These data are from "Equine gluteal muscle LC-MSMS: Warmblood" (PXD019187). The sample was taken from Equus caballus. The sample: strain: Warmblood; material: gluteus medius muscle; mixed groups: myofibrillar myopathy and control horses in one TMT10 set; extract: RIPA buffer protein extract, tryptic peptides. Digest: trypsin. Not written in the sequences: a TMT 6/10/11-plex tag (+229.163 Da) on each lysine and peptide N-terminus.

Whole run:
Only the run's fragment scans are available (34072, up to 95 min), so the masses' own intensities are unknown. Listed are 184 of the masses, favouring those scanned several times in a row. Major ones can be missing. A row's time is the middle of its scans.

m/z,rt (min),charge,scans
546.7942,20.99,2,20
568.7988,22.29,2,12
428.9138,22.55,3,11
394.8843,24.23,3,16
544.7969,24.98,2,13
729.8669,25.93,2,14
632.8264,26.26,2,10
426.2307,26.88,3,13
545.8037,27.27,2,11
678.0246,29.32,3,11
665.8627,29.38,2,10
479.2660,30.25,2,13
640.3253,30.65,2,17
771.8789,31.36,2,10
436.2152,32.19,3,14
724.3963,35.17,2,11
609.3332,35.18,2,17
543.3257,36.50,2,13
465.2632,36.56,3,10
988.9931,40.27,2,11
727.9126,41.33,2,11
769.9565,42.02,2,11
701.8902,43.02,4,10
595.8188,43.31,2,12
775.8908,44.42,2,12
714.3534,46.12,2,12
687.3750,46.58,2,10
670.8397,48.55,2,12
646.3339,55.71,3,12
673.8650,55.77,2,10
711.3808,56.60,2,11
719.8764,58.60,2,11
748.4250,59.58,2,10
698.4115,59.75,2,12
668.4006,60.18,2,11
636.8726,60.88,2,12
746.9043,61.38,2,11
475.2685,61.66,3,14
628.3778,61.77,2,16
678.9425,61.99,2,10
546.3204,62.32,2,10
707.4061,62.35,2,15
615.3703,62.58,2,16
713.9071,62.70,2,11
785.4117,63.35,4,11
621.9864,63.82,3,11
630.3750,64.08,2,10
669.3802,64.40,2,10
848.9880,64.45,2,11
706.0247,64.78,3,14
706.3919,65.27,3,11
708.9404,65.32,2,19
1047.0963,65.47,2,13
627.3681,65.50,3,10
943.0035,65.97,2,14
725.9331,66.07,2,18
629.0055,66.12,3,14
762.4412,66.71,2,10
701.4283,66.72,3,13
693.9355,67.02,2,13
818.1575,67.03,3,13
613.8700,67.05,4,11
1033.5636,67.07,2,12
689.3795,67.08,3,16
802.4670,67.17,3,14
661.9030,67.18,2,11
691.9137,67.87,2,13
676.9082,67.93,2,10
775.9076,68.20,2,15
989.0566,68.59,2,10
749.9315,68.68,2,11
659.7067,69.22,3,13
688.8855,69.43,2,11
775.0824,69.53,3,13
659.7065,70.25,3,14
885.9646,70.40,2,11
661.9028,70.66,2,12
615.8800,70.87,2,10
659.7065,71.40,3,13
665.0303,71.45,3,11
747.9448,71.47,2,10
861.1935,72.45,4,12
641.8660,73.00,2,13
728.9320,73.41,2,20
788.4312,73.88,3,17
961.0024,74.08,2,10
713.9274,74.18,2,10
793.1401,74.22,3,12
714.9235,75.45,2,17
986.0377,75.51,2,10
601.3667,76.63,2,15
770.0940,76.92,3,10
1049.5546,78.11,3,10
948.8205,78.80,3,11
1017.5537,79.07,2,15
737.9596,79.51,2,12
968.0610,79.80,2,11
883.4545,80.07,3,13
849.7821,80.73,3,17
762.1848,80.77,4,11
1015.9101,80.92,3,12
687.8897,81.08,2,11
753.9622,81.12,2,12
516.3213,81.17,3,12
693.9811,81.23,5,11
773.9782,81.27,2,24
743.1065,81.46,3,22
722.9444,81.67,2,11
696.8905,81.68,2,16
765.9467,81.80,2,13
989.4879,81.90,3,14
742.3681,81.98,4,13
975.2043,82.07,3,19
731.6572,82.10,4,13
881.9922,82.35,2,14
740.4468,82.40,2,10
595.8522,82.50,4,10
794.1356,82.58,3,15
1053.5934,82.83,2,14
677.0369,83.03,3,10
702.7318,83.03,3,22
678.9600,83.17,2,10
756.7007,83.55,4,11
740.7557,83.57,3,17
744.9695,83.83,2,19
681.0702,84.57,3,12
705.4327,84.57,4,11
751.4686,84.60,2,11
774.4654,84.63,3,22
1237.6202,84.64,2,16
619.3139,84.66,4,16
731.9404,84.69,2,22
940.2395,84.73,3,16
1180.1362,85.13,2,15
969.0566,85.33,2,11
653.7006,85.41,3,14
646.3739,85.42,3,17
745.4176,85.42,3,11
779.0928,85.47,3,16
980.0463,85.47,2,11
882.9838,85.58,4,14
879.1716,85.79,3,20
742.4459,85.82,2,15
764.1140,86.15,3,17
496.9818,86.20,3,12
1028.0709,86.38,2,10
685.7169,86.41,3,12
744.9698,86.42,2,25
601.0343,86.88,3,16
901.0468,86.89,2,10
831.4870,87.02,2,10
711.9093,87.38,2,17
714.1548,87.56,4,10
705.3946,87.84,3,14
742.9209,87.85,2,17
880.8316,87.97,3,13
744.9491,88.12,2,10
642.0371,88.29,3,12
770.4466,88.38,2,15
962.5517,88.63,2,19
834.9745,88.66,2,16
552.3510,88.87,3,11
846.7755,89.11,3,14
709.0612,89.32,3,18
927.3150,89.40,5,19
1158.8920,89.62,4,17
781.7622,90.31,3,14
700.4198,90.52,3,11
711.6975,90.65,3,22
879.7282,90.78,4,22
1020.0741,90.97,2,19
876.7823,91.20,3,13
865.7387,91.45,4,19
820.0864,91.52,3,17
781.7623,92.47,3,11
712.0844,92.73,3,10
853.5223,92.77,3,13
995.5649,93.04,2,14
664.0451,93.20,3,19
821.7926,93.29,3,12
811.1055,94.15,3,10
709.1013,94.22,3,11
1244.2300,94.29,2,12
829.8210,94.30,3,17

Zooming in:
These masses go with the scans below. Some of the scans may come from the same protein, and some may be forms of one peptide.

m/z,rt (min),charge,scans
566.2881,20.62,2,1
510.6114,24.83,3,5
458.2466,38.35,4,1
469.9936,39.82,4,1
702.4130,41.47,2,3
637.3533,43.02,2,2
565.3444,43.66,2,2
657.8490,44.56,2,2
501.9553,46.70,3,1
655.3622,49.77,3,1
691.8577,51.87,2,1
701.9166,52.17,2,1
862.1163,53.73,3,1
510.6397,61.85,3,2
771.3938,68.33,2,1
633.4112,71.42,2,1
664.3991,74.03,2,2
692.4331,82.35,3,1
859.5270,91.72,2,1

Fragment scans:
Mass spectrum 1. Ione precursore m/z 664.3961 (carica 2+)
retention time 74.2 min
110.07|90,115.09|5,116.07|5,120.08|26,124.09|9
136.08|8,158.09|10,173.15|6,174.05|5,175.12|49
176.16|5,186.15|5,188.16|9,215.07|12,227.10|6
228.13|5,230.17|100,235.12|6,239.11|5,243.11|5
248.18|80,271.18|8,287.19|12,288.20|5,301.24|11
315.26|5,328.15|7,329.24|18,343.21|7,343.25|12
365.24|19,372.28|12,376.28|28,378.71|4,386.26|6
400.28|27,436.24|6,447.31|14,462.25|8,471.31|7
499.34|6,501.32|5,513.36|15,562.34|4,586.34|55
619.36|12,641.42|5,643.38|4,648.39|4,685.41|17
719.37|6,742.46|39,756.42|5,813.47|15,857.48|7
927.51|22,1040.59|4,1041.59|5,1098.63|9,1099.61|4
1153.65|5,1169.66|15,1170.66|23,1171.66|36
Ion assignments: y1 +R = 175.12, y2 +L = 288.20, y5 +QNL = 643.38, y6 +V = 742.46, y7 +D = 857.48, b1 +G = 287.19, b2 +L = 400.28, b3 +A = 471.31, b4 +D = 586.34, b5 +V = 685.41, b6 +Q = 813.47, b7 +N = 927.51, b8 +L = 1040.59, y1-17 = 158.09, y2-17 = 271.18, a2 = 372.28, cleaved tag = 230.17
Best candidate: GLADVQNLLR
Probability correct: 0.99
Could also be: none close

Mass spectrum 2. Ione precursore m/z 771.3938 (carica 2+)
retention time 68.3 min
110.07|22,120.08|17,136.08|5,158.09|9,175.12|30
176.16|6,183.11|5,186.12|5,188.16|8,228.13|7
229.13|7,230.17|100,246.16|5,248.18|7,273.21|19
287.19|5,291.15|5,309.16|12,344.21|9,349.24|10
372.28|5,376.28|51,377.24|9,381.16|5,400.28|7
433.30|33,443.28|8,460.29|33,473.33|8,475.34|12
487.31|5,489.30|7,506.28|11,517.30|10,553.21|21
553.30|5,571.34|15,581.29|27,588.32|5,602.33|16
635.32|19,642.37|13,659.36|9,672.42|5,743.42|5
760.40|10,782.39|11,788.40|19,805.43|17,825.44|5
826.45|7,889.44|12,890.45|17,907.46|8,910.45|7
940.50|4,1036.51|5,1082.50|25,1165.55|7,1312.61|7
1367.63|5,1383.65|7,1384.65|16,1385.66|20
Ion assignments: y1 +R = 175.12, y2 +A = 246.16, y4 +LT = 460.29, y7 +QGD = 760.40, y8 +F = 907.46, y9 +E = 1036.51, y10 +E = 1165.55, b1 +F = 377.24, b2 +E = 506.28, b3 +E = 635.32, b4 +F = 782.39, b5 +Q = 910.45, b7 +GD = 1082.50, y1-17 = 158.09, y2-17 = 229.13, a1 = 349.24, imm F = 120.08, cleaved tag = 230.17
Best candidate: FEEFQGDLTAR
Probability correct: 0.99
Could also be: none close

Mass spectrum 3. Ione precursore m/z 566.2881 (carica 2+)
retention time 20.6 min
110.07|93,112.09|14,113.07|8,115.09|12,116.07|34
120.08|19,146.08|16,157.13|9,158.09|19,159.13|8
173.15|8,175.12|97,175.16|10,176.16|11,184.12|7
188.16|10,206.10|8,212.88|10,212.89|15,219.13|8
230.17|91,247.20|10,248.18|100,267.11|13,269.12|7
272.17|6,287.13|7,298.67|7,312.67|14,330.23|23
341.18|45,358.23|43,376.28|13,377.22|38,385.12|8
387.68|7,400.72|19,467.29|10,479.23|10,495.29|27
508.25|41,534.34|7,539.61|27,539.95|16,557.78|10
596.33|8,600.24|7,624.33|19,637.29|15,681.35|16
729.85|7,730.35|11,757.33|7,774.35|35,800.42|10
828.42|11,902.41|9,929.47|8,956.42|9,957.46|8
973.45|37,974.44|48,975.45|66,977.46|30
Ion assignments: y1 +R = 175.12, y4 +GFE = 508.25, y5 +E = 637.29, y6 +H = 774.35, y6^2 = 387.68, b1 +Q = 358.23, b2 +H = 495.29, b3 +E = 624.33, b4 +G = 681.35, b4^2 = 341.18, b5 +F = 828.42, b6 +E = 957.46, b6^2 = 479.23, y1-17 = 158.09, y2-17 = 287.13, y6-17 = 757.33, a1 = 330.23, a2 = 467.29, a3 = 596.33, a5 = 800.42, a6 = 929.47, prec-17^2 = 557.78, internal-HE = 267.11, imm H = 110.07, imm R-17 = 112.09, imm F = 120.08, cleaved tag = 230.17
Best candidate: QHEGFER
Probability correct: 0.99
Could also be: none close

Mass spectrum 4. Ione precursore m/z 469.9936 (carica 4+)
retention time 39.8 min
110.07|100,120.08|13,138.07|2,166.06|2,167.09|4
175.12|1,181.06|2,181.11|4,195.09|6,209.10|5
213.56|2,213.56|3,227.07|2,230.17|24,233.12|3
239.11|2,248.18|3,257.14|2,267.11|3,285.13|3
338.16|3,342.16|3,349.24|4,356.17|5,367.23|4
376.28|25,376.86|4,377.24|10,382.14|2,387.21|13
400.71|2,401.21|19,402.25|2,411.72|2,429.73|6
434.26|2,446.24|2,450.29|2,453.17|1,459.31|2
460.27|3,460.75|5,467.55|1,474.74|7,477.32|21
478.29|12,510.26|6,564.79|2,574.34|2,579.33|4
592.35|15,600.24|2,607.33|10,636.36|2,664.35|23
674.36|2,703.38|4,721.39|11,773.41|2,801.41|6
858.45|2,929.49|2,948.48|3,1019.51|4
Ion assignments: y1 +K = 376.28, y2 +T = 477.32, y3 +D = 592.35, y4 +E = 721.39, y5 +H = 858.45, y5^2 = 429.73, y6 +A = 929.49, b1 +F = 377.24, b2 +T = 478.29, b3 +E = 607.33, b4 +G = 664.35, b5 +H = 801.41, b5^2 = 401.21, b6 +F = 948.48, b6^2 = 474.74, b7 +A = 1019.51, b7^2 = 510.26, b10^3 +HED = 467.55, y2-18 = 459.31, y3-18 = 574.34, y4-18 = 703.38, b2-18 = 460.27, a1 = 349.24, a2 = 450.29, a3 = 579.33, a4 = 636.36, a5 = 773.41, internal-GH-28 = 167.09, internal-AH-28 = 181.11, internal-GH = 195.09, internal-AH = 209.10, internal-HE-28 = 239.11, internal-HF-28 = 257.14, internal-HE = 267.11, internal-HF = 285.13, internal-GHF = 342.16, internal-HFA = 356.17, internal-HED = 382.14, internal-AHED = 453.17, imm H = 110.07, imm F = 120.08, cleaved tag = 230.17
Best candidate: FTEGHFAHEDTK
Probability correct: 0.99
Could also be: none close

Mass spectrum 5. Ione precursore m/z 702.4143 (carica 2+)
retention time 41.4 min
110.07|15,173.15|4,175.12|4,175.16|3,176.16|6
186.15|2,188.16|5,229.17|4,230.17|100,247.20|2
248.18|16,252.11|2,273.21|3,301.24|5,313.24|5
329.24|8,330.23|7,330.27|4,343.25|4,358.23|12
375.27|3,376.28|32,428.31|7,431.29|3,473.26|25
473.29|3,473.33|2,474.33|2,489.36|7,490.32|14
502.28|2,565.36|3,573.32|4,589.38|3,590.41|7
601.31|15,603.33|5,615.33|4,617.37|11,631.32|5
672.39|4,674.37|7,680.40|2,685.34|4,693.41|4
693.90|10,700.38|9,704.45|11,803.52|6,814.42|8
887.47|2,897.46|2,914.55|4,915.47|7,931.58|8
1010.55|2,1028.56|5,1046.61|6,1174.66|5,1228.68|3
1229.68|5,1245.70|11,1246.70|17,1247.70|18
Ion assignments: y1 +K = 376.28, y2 +L = 489.36, y3 +T = 590.41, y4 +N = 704.45, y5 +V = 803.52, y6 +Q = 931.58, y7 +D = 1046.61, b1 +Q = 358.23, b2 +D = 473.26, b3 +Q = 601.31, b4 +V = 700.38, b5 +N = 814.42, b6 +T = 915.47, b7 +L = 1028.56, y6-17 = 914.55, b6-18 = 897.46, b7-18 = 1010.55, a1 = 330.23, a3 = 573.32, a4 = 672.39, a6 = 887.47, prec-18^2 = 693.41, prec-17^2 = 693.90, cleaved tag = 230.17
Best candidate: QDQVNTLK
Probability correct: 0.99
Could also be: none close

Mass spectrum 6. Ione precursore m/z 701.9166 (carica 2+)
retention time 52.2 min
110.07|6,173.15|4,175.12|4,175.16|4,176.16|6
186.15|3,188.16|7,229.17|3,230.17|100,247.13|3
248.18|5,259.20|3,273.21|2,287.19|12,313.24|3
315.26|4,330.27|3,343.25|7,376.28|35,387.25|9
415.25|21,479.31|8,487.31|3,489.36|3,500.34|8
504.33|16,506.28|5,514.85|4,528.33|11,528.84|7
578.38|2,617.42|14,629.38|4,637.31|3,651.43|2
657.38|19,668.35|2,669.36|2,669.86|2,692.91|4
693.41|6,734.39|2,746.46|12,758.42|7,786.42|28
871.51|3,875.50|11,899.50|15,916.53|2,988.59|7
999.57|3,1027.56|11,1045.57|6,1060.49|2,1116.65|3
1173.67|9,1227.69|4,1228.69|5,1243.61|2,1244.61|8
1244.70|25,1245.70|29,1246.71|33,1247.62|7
Ion assignments: y1 +K = 376.28, y2 +Q = 504.33, y3 +L = 617.42, y4 +E = 746.46, y5 +E = 875.50, y6 +L = 988.59, y7 +Q = 1116.65, b1 +G = 287.19, b2 +Q = 415.25, b3 +L = 528.33, b4 +E = 657.38, b5 +E = 786.42, b6 +L = 899.50, b7 +Q = 1027.56, y2-17 = 487.31, a1 = 259.20, a2 = 387.25, a3 = 500.34, a4 = 629.38, a5 = 758.42, a6 = 871.51, a7 = 999.57, prec-18^2 = 692.91, prec-17^2 = 693.41, cleaved tag = 230.17
Best candidate: GQLEELQK
Probability correct: 0.99
Could also be: none close

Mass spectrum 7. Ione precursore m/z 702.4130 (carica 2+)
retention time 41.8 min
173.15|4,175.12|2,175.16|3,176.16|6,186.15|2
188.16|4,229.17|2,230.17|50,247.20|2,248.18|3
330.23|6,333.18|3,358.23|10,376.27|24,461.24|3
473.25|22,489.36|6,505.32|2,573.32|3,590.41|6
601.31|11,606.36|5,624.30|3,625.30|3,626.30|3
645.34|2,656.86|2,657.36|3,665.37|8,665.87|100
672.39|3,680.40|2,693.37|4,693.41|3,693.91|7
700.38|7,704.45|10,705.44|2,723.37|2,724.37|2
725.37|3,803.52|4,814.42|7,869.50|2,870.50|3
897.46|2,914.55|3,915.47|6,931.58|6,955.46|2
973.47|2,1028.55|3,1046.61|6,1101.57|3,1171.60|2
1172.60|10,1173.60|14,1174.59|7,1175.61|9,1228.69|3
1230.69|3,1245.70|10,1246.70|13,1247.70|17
Same precursor as scan 5 and at about the same time. The peaks in common include that scan's b7, y1, y2, y3, y4, y5, y6 and y7.
Ion assignments: y1 +K = 376.27, y2 +L = 489.36, y3 +T = 590.41, y4 +N = 704.45, y5 +V = 803.52, y6 +Q = 931.58, y7 +D = 1046.61, b1 +Q = 358.23, b2 +D = 473.25, b3 +Q = 601.31, b4 +V = 700.38, b5 +N = 814.42, b6 +T = 915.47, b7 +L = 1028.55, y6-17 = 914.55, b6-18 = 897.46, a1 = 330.23, a3 = 573.32, a4 = 672.39, prec-18^2 = 693.41, prec-17^2 = 693.91, cleaved tag = 230.17
Best candidate: QDQVNTLK
Probability correct: 0.99
Could also be: none close

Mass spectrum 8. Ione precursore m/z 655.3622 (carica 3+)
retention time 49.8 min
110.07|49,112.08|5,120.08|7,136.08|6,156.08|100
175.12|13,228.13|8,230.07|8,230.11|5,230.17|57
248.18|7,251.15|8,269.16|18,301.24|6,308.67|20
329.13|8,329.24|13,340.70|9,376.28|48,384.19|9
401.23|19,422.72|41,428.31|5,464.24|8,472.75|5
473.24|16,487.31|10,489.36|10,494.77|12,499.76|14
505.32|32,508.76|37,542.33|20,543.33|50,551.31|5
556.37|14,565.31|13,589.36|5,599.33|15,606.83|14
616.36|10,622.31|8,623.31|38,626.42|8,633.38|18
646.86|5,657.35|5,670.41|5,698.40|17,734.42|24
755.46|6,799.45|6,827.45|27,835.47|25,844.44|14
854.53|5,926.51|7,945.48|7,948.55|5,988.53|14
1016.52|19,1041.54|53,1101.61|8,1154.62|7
Ion assignments: y1 +K = 376.28, y2 +E = 505.32, y3 +Q = 633.38, y4 +T = 734.42, y5 +T = 835.47, y6 +I = 948.55, b2^2 +RD = 251.15, b3^2 +D = 308.67, b5 +LD = 844.44, b5^2 = 422.72, b6 +T = 945.48, b6^2 = 473.24, b7 +A = 1016.52, b7^2 = 508.76, b8^2 +I = 565.31, y2-18 = 487.31, b6-18^2 = 464.24, b7-18^2 = 499.76, b9-18^2 = 606.83, b10-18^2 = 657.35, a7 = 988.53, cleaved tag = 230.17
Best candidate: RDDLDTAITTQEK
Probability correct: 0.99
Could also be: none close

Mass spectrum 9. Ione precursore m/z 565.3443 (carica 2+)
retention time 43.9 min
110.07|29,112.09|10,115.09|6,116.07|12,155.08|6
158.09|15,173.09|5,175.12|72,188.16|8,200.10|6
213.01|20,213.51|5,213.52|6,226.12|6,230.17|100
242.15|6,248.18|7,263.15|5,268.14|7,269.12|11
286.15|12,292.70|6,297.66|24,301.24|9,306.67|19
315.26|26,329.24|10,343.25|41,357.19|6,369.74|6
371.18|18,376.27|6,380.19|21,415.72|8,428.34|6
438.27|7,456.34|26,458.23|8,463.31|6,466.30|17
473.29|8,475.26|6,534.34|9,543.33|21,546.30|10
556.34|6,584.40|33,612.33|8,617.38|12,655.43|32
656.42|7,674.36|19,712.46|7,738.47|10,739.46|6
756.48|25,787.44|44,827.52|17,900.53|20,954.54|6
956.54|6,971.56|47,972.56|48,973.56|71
Ion assignments: y1 +R = 175.12, y4 +TAQ = 475.26, y5 +A = 546.30, y6 +Q = 674.36, y7 +L = 787.44, b1 +L = 343.25, b2 +L = 456.34, b3 +Q = 584.40, b4 +A = 655.43, b5 +T = 756.48, b6 +A = 827.52, y1-17 = 158.09, y2-17 = 286.15, y3-17 = 357.19, y4-17 = 458.23, b5-18 = 738.47, b5-17 = 739.46, a1 = 315.26, a2 = 428.34, prec-18^2 = 556.34, imm R-17 = 112.09, cleaved tag = 230.17
Best candidate: LLQATAQR
Probability correct: 0.99
Could also be: none close

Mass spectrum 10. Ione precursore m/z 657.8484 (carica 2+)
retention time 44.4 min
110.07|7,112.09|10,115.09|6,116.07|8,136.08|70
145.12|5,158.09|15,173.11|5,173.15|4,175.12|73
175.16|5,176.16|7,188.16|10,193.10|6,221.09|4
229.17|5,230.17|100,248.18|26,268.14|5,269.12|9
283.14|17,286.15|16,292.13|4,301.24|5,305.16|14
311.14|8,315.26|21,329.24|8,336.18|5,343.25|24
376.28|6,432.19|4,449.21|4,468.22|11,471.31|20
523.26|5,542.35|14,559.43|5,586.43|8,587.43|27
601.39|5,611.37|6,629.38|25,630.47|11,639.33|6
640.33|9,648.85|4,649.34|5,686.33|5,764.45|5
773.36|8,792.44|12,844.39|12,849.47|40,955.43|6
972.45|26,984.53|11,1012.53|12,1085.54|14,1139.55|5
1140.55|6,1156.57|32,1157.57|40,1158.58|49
Ion assignments: y1 +R = 175.12, y4 +GYQ = 523.26, y5 +Y = 686.33, y6 +S = 773.36, y7 +A = 844.39, y8 +Q = 972.45, b1 +L = 343.25, b2 +Q = 471.31, b3 +A = 542.35, b4 +S = 629.38, b5 +Y = 792.44, b6 +G = 849.47, b7 +Y = 1012.53, y1-17 = 158.09, y2-17 = 286.15, y3-17 = 449.21, y8-17 = 955.43, b4-18 = 611.37, a1 = 315.26, a4 = 601.39, a5 = 764.45, a7 = 984.53, prec-18^2 = 648.85, prec-17^2 = 649.34, internal-YG-28 = 193.10, internal-YG = 221.09, internal-YQ = 292.13, imm R-17 = 112.09, imm Y = 136.08, cleaved tag = 230.17
Best candidate: LQASYGYQR
Probability correct: 0.99
Could also be: none close

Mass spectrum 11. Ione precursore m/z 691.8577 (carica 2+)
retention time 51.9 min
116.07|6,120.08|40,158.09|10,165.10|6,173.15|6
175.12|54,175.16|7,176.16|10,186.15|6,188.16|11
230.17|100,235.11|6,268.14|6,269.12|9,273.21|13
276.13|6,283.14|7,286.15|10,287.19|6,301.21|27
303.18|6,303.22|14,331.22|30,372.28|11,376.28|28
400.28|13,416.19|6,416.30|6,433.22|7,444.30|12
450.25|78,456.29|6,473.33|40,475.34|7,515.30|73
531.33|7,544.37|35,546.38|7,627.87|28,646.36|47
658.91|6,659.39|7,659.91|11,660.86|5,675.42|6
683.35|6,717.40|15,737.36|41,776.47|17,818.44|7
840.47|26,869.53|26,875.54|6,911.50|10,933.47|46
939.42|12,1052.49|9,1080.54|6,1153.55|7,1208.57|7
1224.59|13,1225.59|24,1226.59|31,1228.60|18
Ion assignments: y1 +R = 175.12, y2 +Q = 303.18, y3 +F = 450.25, y6 +ATD = 737.36, y8 +SD = 939.42, y9 +L = 1052.49, b1 +T = 331.22, b2 +L = 444.30, b3 +S = 531.33, b4 +D = 646.36, b5 +A = 717.40, b6 +T = 818.44, b7 +D = 933.47, b8 +F = 1080.54, y1-17 = 158.09, y2-17 = 286.15, y3-17 = 433.22, a1 = 303.22, a2 = 416.30, imm F = 120.08, cleaved tag = 230.17
Best candidate: TLSDATDFQR
Probability correct: 0.99
Could also be: none close
Probable second peptide in the scan: AVDPIDAPK/2 at m/z 692.41, with y1 = 376.28, b2 = 400.28, y2 = 473.33, b3 = 515.30, y3 = 544.37, y4 = 659.39, b6 = 840.47, y6 = 869.53, b7 = 911.50

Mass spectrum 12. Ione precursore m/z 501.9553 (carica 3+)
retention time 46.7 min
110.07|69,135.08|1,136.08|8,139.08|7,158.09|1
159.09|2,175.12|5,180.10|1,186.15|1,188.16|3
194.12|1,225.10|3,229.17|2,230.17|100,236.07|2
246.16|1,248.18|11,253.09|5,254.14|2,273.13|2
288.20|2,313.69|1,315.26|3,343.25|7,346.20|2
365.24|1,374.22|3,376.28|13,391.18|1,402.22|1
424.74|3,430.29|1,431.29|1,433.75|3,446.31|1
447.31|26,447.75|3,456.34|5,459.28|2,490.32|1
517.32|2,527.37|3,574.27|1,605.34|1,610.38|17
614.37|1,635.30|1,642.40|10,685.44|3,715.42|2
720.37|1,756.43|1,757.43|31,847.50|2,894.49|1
Ion assignments: y1 +K = 376.28, y2 +A = 447.31, y3 +Y = 610.38, y4^2 +H = 374.22, b1 +L = 343.25, b2 +I = 456.34, b3 +A = 527.37, b4 +D = 642.40, b5 +D = 757.43, b6 +H = 894.49, b6^2 = 447.75, y2-17 = 430.29, a1 = 315.26, internal-DH-28 = 225.10, internal-DH = 253.09, imm H = 110.07, imm Y = 136.08, cleaved tag = 230.17
Best candidate: LIADDHYAK
Probability correct: 0.99
Could also be: none close

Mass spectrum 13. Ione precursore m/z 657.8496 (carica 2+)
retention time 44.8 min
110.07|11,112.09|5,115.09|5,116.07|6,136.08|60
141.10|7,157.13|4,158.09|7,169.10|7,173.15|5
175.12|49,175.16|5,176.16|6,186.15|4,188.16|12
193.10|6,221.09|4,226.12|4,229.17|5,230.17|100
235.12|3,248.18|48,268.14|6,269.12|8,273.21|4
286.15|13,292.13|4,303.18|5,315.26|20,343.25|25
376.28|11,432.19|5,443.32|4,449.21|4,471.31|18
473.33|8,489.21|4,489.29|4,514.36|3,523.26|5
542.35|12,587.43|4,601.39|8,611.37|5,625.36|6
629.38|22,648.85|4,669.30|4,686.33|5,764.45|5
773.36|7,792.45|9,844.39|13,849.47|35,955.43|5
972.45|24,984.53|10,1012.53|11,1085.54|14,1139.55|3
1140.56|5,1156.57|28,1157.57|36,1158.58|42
Same precursor as scan 10 and at about the same time. The peaks in common include scan 10's b6, b7, y1, y4, y5, y6, y7 and y8.
Ion assignments: y1 +R = 175.12, y2 +Q = 303.18, y4 +GY = 523.26, y5 +Y = 686.33, y6 +S = 773.36, y7 +A = 844.39, y8 +Q = 972.45, b1 +L = 343.25, b2 +Q = 471.31, b3 +A = 542.35, b4 +S = 629.38, b5 +Y = 792.45, b6 +G = 849.47, b7 +Y = 1012.53, y1-17 = 158.09, y2-17 = 286.15, y3-17 = 449.21, y5-17 = 669.30, y8-17 = 955.43, b4-18 = 611.37, a1 = 315.26, a2 = 443.32, a3 = 514.36, a4 = 601.39, a5 = 764.45, a7 = 984.53, prec-18^2 = 648.85, internal-YG-28 = 193.10, internal-YG = 221.09, internal-YQ = 292.13, imm R-17 = 112.09, imm Y = 136.08, cleaved tag = 230.17
Best candidate: LQASYGYQR
Probability correct: 0.99
Could also be: none close

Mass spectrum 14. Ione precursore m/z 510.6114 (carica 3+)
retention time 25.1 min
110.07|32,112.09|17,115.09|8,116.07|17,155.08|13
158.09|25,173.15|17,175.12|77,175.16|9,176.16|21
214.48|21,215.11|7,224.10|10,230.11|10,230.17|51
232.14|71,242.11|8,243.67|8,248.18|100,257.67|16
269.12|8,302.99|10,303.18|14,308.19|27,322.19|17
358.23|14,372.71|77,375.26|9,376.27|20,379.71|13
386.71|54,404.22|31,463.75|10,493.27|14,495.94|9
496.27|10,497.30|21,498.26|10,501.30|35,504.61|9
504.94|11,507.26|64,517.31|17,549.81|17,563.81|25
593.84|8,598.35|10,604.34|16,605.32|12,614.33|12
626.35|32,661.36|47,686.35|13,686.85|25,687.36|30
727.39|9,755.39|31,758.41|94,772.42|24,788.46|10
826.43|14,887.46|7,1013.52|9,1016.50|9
Ion assignments: y1 +R = 175.12, y2 +Q = 303.18, y3 +T = 404.22, y4 +I = 517.31, y5 +S = 604.34, y6 +G = 661.36, y7 +P = 758.41, y7^2 = 379.71, y8 +E = 887.46, y9 +E = 1016.50, b1 +Q = 358.23, b2^2 +R = 257.67, b3^2 +E = 322.19, b4 +E = 772.42, b4^2 = 386.71, b6^2 +PG = 463.75, b7 +S = 1013.52, b7^2 = 507.26, b8^2 +I = 563.81, b9^2 +T = 614.33, y1-17 = 158.09, b2-17 = 497.30, b3-17 = 626.35, b4-17 = 755.39, b7-18^2 = 498.26, b9-18^2 = 605.32, prec-18^3 = 504.61, prec-17^3 = 504.94, internal-PG = 155.08, internal-PGS-18 = 224.10, internal-TQ = 230.11, internal-PGS = 242.11, imm R-17 = 112.09, cleaved tag = 230.17
Best candidate: QREEPGSITQR
Probability correct: 0.99
Could also be: none close

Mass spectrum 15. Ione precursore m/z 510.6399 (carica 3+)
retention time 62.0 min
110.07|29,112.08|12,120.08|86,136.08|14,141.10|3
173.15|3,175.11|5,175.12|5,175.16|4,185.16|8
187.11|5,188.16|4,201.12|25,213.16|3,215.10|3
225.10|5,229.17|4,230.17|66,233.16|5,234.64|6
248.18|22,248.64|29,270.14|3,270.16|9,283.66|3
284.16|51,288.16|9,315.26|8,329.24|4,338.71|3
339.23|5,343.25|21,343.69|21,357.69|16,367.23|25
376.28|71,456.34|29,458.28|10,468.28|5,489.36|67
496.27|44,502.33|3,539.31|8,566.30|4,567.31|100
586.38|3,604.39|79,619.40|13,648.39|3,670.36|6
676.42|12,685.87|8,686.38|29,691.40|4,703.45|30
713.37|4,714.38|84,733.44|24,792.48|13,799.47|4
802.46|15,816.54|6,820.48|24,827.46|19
Ion assignments: y1 +K = 376.28, y2 +L = 489.36, y3 +D = 604.39, y4 +V = 703.45, y5 +L = 816.54, b1 +H = 367.23, b2 +E = 496.27, b2^2 = 248.64, b3 +A = 567.31, b3^2 = 284.16, b4 +F = 714.38, b4^2 = 357.69, b5 +L = 827.46, y3-18 = 586.38, a1 = 339.23, a2 = 468.28, a3 = 539.31, a4 = 686.38, a5 = 799.47, internal-LV-28 = 185.16, internal-VD-28 = 187.11, internal-LV = 213.16, internal-VD = 215.10, imm H = 110.07, imm F = 120.08, cleaved tag = 230.17
Best candidate: HEAFLVDLK
Probability correct: 0.99
Could also be: none close

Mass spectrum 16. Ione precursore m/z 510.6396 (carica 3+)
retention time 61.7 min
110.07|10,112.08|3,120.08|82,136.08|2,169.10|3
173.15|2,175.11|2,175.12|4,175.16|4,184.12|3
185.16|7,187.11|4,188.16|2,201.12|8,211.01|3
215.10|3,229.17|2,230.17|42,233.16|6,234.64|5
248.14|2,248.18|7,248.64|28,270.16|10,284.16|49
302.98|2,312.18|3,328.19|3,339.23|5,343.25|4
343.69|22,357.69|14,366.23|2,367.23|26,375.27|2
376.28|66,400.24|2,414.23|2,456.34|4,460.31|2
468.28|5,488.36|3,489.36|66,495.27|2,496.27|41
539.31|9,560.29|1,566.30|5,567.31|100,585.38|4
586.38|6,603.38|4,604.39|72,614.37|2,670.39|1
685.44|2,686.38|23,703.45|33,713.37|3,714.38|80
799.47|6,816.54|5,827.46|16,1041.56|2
The same precursor as scan 15 and at about the same time. Shared peaks include that scan's b4, b4^2, b5, y1, y2, y3, y4 and y5.
Ion assignments: y1 +K = 376.28, y2 +L = 489.36, y3 +D = 604.39, y4 +V = 703.45, y5 +L = 816.54, b1 +H = 367.23, b1^2 = 184.12, b2 +E = 496.27, b2^2 = 248.64, b3 +A = 567.31, b3^2 = 284.16, b4 +F = 714.38, b4^2 = 357.69, b5 +L = 827.46, b5^2 = 414.23, b7 +VD = 1041.56, y3-18 = 586.38, y4-18 = 685.44, a1 = 339.23, a2 = 468.28, a3 = 539.31, a4 = 686.38, a5 = 799.47, internal-VD-28 = 187.11, internal-VD = 215.10, internal-LVD = 328.19, imm H = 110.07, imm F = 120.08, cleaved tag = 230.17
Best candidate: HEAFLVDLK
Probability correct: 0.99
Could also be: none close

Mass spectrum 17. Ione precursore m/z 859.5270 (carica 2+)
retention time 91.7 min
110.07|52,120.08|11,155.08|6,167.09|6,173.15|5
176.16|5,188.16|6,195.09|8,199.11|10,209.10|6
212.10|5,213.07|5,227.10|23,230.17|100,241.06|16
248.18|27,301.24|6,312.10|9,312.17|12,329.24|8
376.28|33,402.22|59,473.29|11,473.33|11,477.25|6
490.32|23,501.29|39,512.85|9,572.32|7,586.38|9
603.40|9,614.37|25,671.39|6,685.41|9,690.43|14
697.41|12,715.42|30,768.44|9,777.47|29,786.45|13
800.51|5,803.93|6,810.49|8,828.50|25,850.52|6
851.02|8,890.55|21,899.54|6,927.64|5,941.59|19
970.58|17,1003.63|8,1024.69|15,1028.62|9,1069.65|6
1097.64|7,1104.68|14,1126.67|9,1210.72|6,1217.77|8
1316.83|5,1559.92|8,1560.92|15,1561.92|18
Ion assignments: y1 +K = 376.28, y2 +N = 490.32, y3 +I = 603.40, y4 +S = 690.43, y5 +S = 777.47, y6 +L = 890.55, y7 +L = 1003.63, y8 +T = 1104.68, y9 +L = 1217.77, y10 +V = 1316.83, b2 +GD = 402.22, b3 +V = 501.29, b4 +L = 614.37, b5 +T = 715.42, b6 +L = 828.50, b7 +L = 941.59, b8 +S = 1028.62, y3-17 = 586.38, b5-18 = 697.41, b6-18 = 810.49, b9-18 = 1097.64, b10-18 = 1210.72, a3 = 473.29, a6 = 800.51, prec-18^2 = 850.52, prec-17^2 = 851.02, cleaved tag = 230.17
Best candidate: GDVLTLLSSINK
Probability correct: 0.99
Could also be: none close

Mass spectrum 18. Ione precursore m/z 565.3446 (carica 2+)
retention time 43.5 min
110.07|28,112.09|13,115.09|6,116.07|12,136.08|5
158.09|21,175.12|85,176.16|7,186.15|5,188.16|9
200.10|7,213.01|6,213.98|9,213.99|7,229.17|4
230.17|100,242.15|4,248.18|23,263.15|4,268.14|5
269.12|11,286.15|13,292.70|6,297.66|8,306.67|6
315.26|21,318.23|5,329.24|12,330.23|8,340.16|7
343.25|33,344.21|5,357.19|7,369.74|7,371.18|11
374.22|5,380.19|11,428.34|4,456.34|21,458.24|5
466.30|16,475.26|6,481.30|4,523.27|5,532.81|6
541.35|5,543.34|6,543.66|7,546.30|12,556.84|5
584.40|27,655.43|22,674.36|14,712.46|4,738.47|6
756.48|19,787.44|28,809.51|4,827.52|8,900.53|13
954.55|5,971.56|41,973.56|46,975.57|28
Same precursor as scan 9 and at about the same time. The peaks in common include scan 9's b4, b5, b6, y1, y4, y5, y6 and y7.
Ion assignments: y1 +R = 175.12, y3 +AQ = 374.22, y4 +T = 475.26, y5 +A = 546.30, y6 +Q = 674.36, y7 +L = 787.44, b1 +L = 343.25, b2 +L = 456.34, b3 +Q = 584.40, b4 +A = 655.43, b5 +T = 756.48, b6 +A = 827.52, y1-17 = 158.09, y2-17 = 286.15, y3-17 = 357.19, y4-17 = 458.24, b5-18 = 738.47, b6-18 = 809.51, a1 = 315.26, a2 = 428.34, prec-17^2 = 556.84, internal-QA = 200.10, internal-LQ = 242.15, imm R-17 = 112.09, cleaved tag = 230.17
Best candidate: LLQATAQR
Probability correct: 0.99
Could also be: none close

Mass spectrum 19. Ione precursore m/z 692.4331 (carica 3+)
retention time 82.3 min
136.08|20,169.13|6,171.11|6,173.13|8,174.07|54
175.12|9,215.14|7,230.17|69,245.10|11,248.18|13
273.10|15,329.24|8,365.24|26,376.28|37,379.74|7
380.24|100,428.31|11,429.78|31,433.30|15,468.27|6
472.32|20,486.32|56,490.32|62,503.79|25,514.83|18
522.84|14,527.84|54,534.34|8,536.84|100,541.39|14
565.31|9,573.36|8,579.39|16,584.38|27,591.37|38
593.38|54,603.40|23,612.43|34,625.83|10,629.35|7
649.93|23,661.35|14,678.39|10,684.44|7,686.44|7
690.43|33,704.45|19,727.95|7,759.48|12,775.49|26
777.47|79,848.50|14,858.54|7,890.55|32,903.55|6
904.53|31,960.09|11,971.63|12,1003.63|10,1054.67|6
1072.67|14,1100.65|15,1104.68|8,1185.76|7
Relative to scan 17, the neutral mass is about 357.24 Da heavier. Shared peaks include that scan's y1, y2, y3, y4, y5, y6, y7 and y8. Moved by the same mass: that scan's b3 to 858.54 (b4 here), b4 to 971.63 (b5 here), b5 to 1072.67 (b6 here), b6 to 1185.76 (b7 here).
Ion assignments: y1 +K = 376.28, y2 +N = 490.32, y3 +I = 603.40, y4 +S = 690.43, y5 +S = 777.47, y6 +L = 890.55, y7 +L = 1003.63, y8 +T = 1104.68, b3 +KGD = 759.48, b3^2 = 380.24, b4 +V = 858.54, b4^2 = 429.78, b5 +L = 971.63, b5^2 = 486.32, b6 +T = 1072.67, b6^2 = 536.84, b7 +L = 1185.76, b7^2 = 593.38, b8^2 +L = 649.93, b6-18 = 1054.67, b6-18^2 = 527.84, b7-18^2 = 584.38, b9-18^2 = 684.44, b10-18^2 = 727.95, prec-18^3 = 686.44, internal-LT = 215.14, cleaved tag = 230.17
Best candidate: KGDVLTLLSSINK
Probability correct: 0.99
Could also be: none close

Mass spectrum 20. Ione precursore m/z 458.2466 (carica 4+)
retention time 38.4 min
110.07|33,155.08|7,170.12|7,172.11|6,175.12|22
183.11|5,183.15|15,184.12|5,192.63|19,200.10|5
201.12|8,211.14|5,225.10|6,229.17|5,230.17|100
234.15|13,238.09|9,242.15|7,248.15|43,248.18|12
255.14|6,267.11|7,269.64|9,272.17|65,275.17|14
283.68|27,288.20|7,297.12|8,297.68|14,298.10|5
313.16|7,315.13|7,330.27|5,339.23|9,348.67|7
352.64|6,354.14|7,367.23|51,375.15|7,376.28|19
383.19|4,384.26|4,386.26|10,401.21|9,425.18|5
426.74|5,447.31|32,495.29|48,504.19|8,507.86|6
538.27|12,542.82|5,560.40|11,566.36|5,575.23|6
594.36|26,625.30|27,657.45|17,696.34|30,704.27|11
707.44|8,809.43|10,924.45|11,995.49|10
Ion assignments: y1 +R = 175.12, y2 +P = 272.17, y3 +E = 401.21, y4 +H = 538.27, y4^2 = 269.64, y5 +S = 625.30, y5^2 = 313.16, y6 +A = 696.34, y6^2 = 348.67, y7 +I = 809.43, y8 +D = 924.45, y9 +A = 995.49, b1 +H = 367.23, b1^2 = 184.12, b2 +Q = 495.29, b2^2 = 248.15, b3 +V = 594.36, b3^2 = 297.68, b4 +I = 707.44, y2-17 = 255.14, a1 = 339.23, a3 = 566.36, internal-QA-28 = 172.11, internal-QA = 200.10, internal-SH = 225.10, internal-IQ = 242.15, internal-HE = 267.11, internal-QAD = 315.13, internal-SHE = 354.14, internal-ASHE = 425.18, imm H = 110.07, cleaved tag = 230.17
Best candidate: HQVIQADIASHEPR
Probability correct: 0.99
Could also be: none close

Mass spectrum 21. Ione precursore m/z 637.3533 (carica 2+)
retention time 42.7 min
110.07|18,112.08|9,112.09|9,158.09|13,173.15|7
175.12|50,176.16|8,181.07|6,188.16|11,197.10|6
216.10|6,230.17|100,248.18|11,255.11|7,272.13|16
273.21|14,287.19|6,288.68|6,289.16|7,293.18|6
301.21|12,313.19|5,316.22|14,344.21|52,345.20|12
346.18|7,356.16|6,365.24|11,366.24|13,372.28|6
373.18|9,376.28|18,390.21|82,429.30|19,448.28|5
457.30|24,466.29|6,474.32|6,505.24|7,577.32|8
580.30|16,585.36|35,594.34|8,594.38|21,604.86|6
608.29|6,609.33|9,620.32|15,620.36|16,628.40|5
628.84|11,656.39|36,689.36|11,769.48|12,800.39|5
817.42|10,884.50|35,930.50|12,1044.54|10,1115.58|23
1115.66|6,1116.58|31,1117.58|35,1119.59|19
Ion assignments: y1 +R = 175.12, y2 +N = 289.16, y3 +T = 390.21, y4 +D = 505.24, y6 +AL = 689.36, y7 +Q = 817.42, y8 +I = 930.50, b1 +N = 344.21, b2 +I = 457.30, b3 +Q = 585.36, b4 +A = 656.39, b5 +L = 769.48, b6 +D = 884.50, y1-17 = 158.09, y2-17 = 272.13, y3-17 = 373.18, y7-17 = 800.39, a1 = 316.22, a2 = 429.30, a4 = 628.40, prec-17^2 = 628.84, internal-TN = 216.10, internal-IQA = 313.19, imm R-17 = 112.09, cleaved tag = 230.17
Best candidate: NIQALDTNR
Probability correct: 0.99
Could also be: none close

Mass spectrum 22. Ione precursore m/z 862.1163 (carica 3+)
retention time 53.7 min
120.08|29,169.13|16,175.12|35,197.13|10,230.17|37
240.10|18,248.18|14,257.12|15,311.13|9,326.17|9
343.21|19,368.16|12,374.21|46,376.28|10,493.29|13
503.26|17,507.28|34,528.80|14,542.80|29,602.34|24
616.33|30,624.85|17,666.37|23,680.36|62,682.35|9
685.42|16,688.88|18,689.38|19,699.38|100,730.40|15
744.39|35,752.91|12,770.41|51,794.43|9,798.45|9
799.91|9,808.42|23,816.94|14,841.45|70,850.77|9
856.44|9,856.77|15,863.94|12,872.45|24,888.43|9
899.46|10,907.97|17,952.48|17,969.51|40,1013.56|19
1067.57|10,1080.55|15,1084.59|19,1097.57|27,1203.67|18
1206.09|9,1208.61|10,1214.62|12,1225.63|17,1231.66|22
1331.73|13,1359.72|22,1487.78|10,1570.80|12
Ion assignments: y1 +R = 175.12, y4 +GAA = 374.21, y5 +E = 503.26, y7 +PV = 699.38, y8 +A = 770.41, y9 +A = 841.45, y10 +Q = 969.51, y11 +Q = 1097.57, y12 +Q = 1225.63, b4 = 685.42, b4^2 = 343.21, b7 +QAE = 1013.56, b7^2 = 507.28, b8 +A = 1084.59, b8^2 = 542.80, b9 +F = 1231.66, b9^2 = 616.33, b10 +Q = 1359.72, b10^2 = 680.36, b11 +Q = 1487.78, b11^2 = 744.39, b12^2 +Q = 808.42, b13^2 +Q = 872.45, b14^2 +A = 907.97, y7-17 = 682.35, y10-17 = 952.48, y11-17 = 1080.55, y12-17 = 1208.61, b8-17 = 1067.57, b12-17^2 = 799.91, b13-17^2 = 863.94, b14-17^2 = 899.46, a9 = 1203.67, a10 = 1331.73, prec-17^3 = 856.44, internal-PV-28 = 169.13, internal-PV = 197.13, internal-QQ = 257.12, internal-PVE = 326.17, imm F = 120.08, cleaved tag = 230.17, prec-17^3 13C = 856.77
Best candidate: ALRDQAEAFQQQQAAPVEGAAR
Probability correct: 0.99
Could also be: none close

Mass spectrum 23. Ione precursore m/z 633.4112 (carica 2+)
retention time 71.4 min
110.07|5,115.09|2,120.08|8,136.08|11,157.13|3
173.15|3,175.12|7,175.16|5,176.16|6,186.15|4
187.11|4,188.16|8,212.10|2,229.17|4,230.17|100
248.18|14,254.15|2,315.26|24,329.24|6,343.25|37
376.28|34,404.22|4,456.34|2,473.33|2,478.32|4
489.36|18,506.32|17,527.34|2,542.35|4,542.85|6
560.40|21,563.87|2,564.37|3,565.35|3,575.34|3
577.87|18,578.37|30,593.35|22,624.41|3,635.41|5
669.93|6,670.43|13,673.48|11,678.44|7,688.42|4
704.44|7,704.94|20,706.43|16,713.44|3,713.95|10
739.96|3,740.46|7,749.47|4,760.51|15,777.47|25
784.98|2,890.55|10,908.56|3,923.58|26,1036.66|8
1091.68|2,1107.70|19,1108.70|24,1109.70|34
Ion assignments: y1 +K = 376.28, y2 +L = 489.36, y3 +A = 560.40, y4 +L = 673.48, y5 +S = 760.51, y6 +Y = 923.58, b1 +L = 343.25, b2 +Y = 506.32, b3 +S = 593.35, b4 +L = 706.43, b5 +A = 777.47, b6 +L = 890.55, b3-18 = 575.34, b4-18 = 688.42, a1 = 315.26, a2 = 478.32, a3 = 565.35, a4 = 678.44, a5 = 749.47, prec-18^2 = 624.41, imm Y = 136.08, cleaved tag = 230.17
Best candidate: LYSLALK
Probability correct: 0.99
Could also be: none close

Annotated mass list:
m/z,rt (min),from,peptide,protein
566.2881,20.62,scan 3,QHEGFER,SPTA1
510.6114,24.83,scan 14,QREEPGSITQR,SPTA1
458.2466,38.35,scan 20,HQVIQADIASHEPR,SPTA1
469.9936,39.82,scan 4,FTEGHFAHEDTK,SPTA1
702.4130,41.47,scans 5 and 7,QDQVNTLK,SPTA1
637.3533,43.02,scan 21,NIQALDTNR,SPTA1
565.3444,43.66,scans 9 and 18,LLQATAQR,SPTA1
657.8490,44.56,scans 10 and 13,LQASYGYQR,SPTA1
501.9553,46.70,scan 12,LIADDHYAK,SPTA1
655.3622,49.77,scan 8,RDDLDTAITTQEK,SPTA1
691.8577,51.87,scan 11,TLSDATDFQR,SPTA1
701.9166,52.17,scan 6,GQLEELQK,SPTA1
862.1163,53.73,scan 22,ALRDQAEAFQQQQAAPVEGAAR,SPTA1
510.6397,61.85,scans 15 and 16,HEAFLVDLK,SPTA1
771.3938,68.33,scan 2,FEEFQGDLTAR,SPTA1
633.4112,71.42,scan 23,LYSLALK,SPTA1
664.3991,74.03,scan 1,GLADVQNLLR,SPTA1
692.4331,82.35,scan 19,KGDVLTLLSSINK,SPTA1
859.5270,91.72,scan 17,GDVLTLLSSINK,SPTA1

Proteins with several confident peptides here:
- Scans 1, 2, 3, 4, 5, 6, 7, 8, 9, 10, 11, 12, 13, 14, 15, 16, 17, 18, 19, 20, 21, 22 and 23: 19 peptides of Spectrin alpha, erythrocytic 1 (SPTA1, F6ZK25). These scans cover residues 110-121, 191-201, 240-246, 250-259, 345-353, 357-365, 663-670, 709-718, 731-738, 826-839, 932-940, 948-969, 991-1003, 1037-1047, 1215-1221, 1427-1439, 1451-1459 and 1571-1578 of its 2320 residues.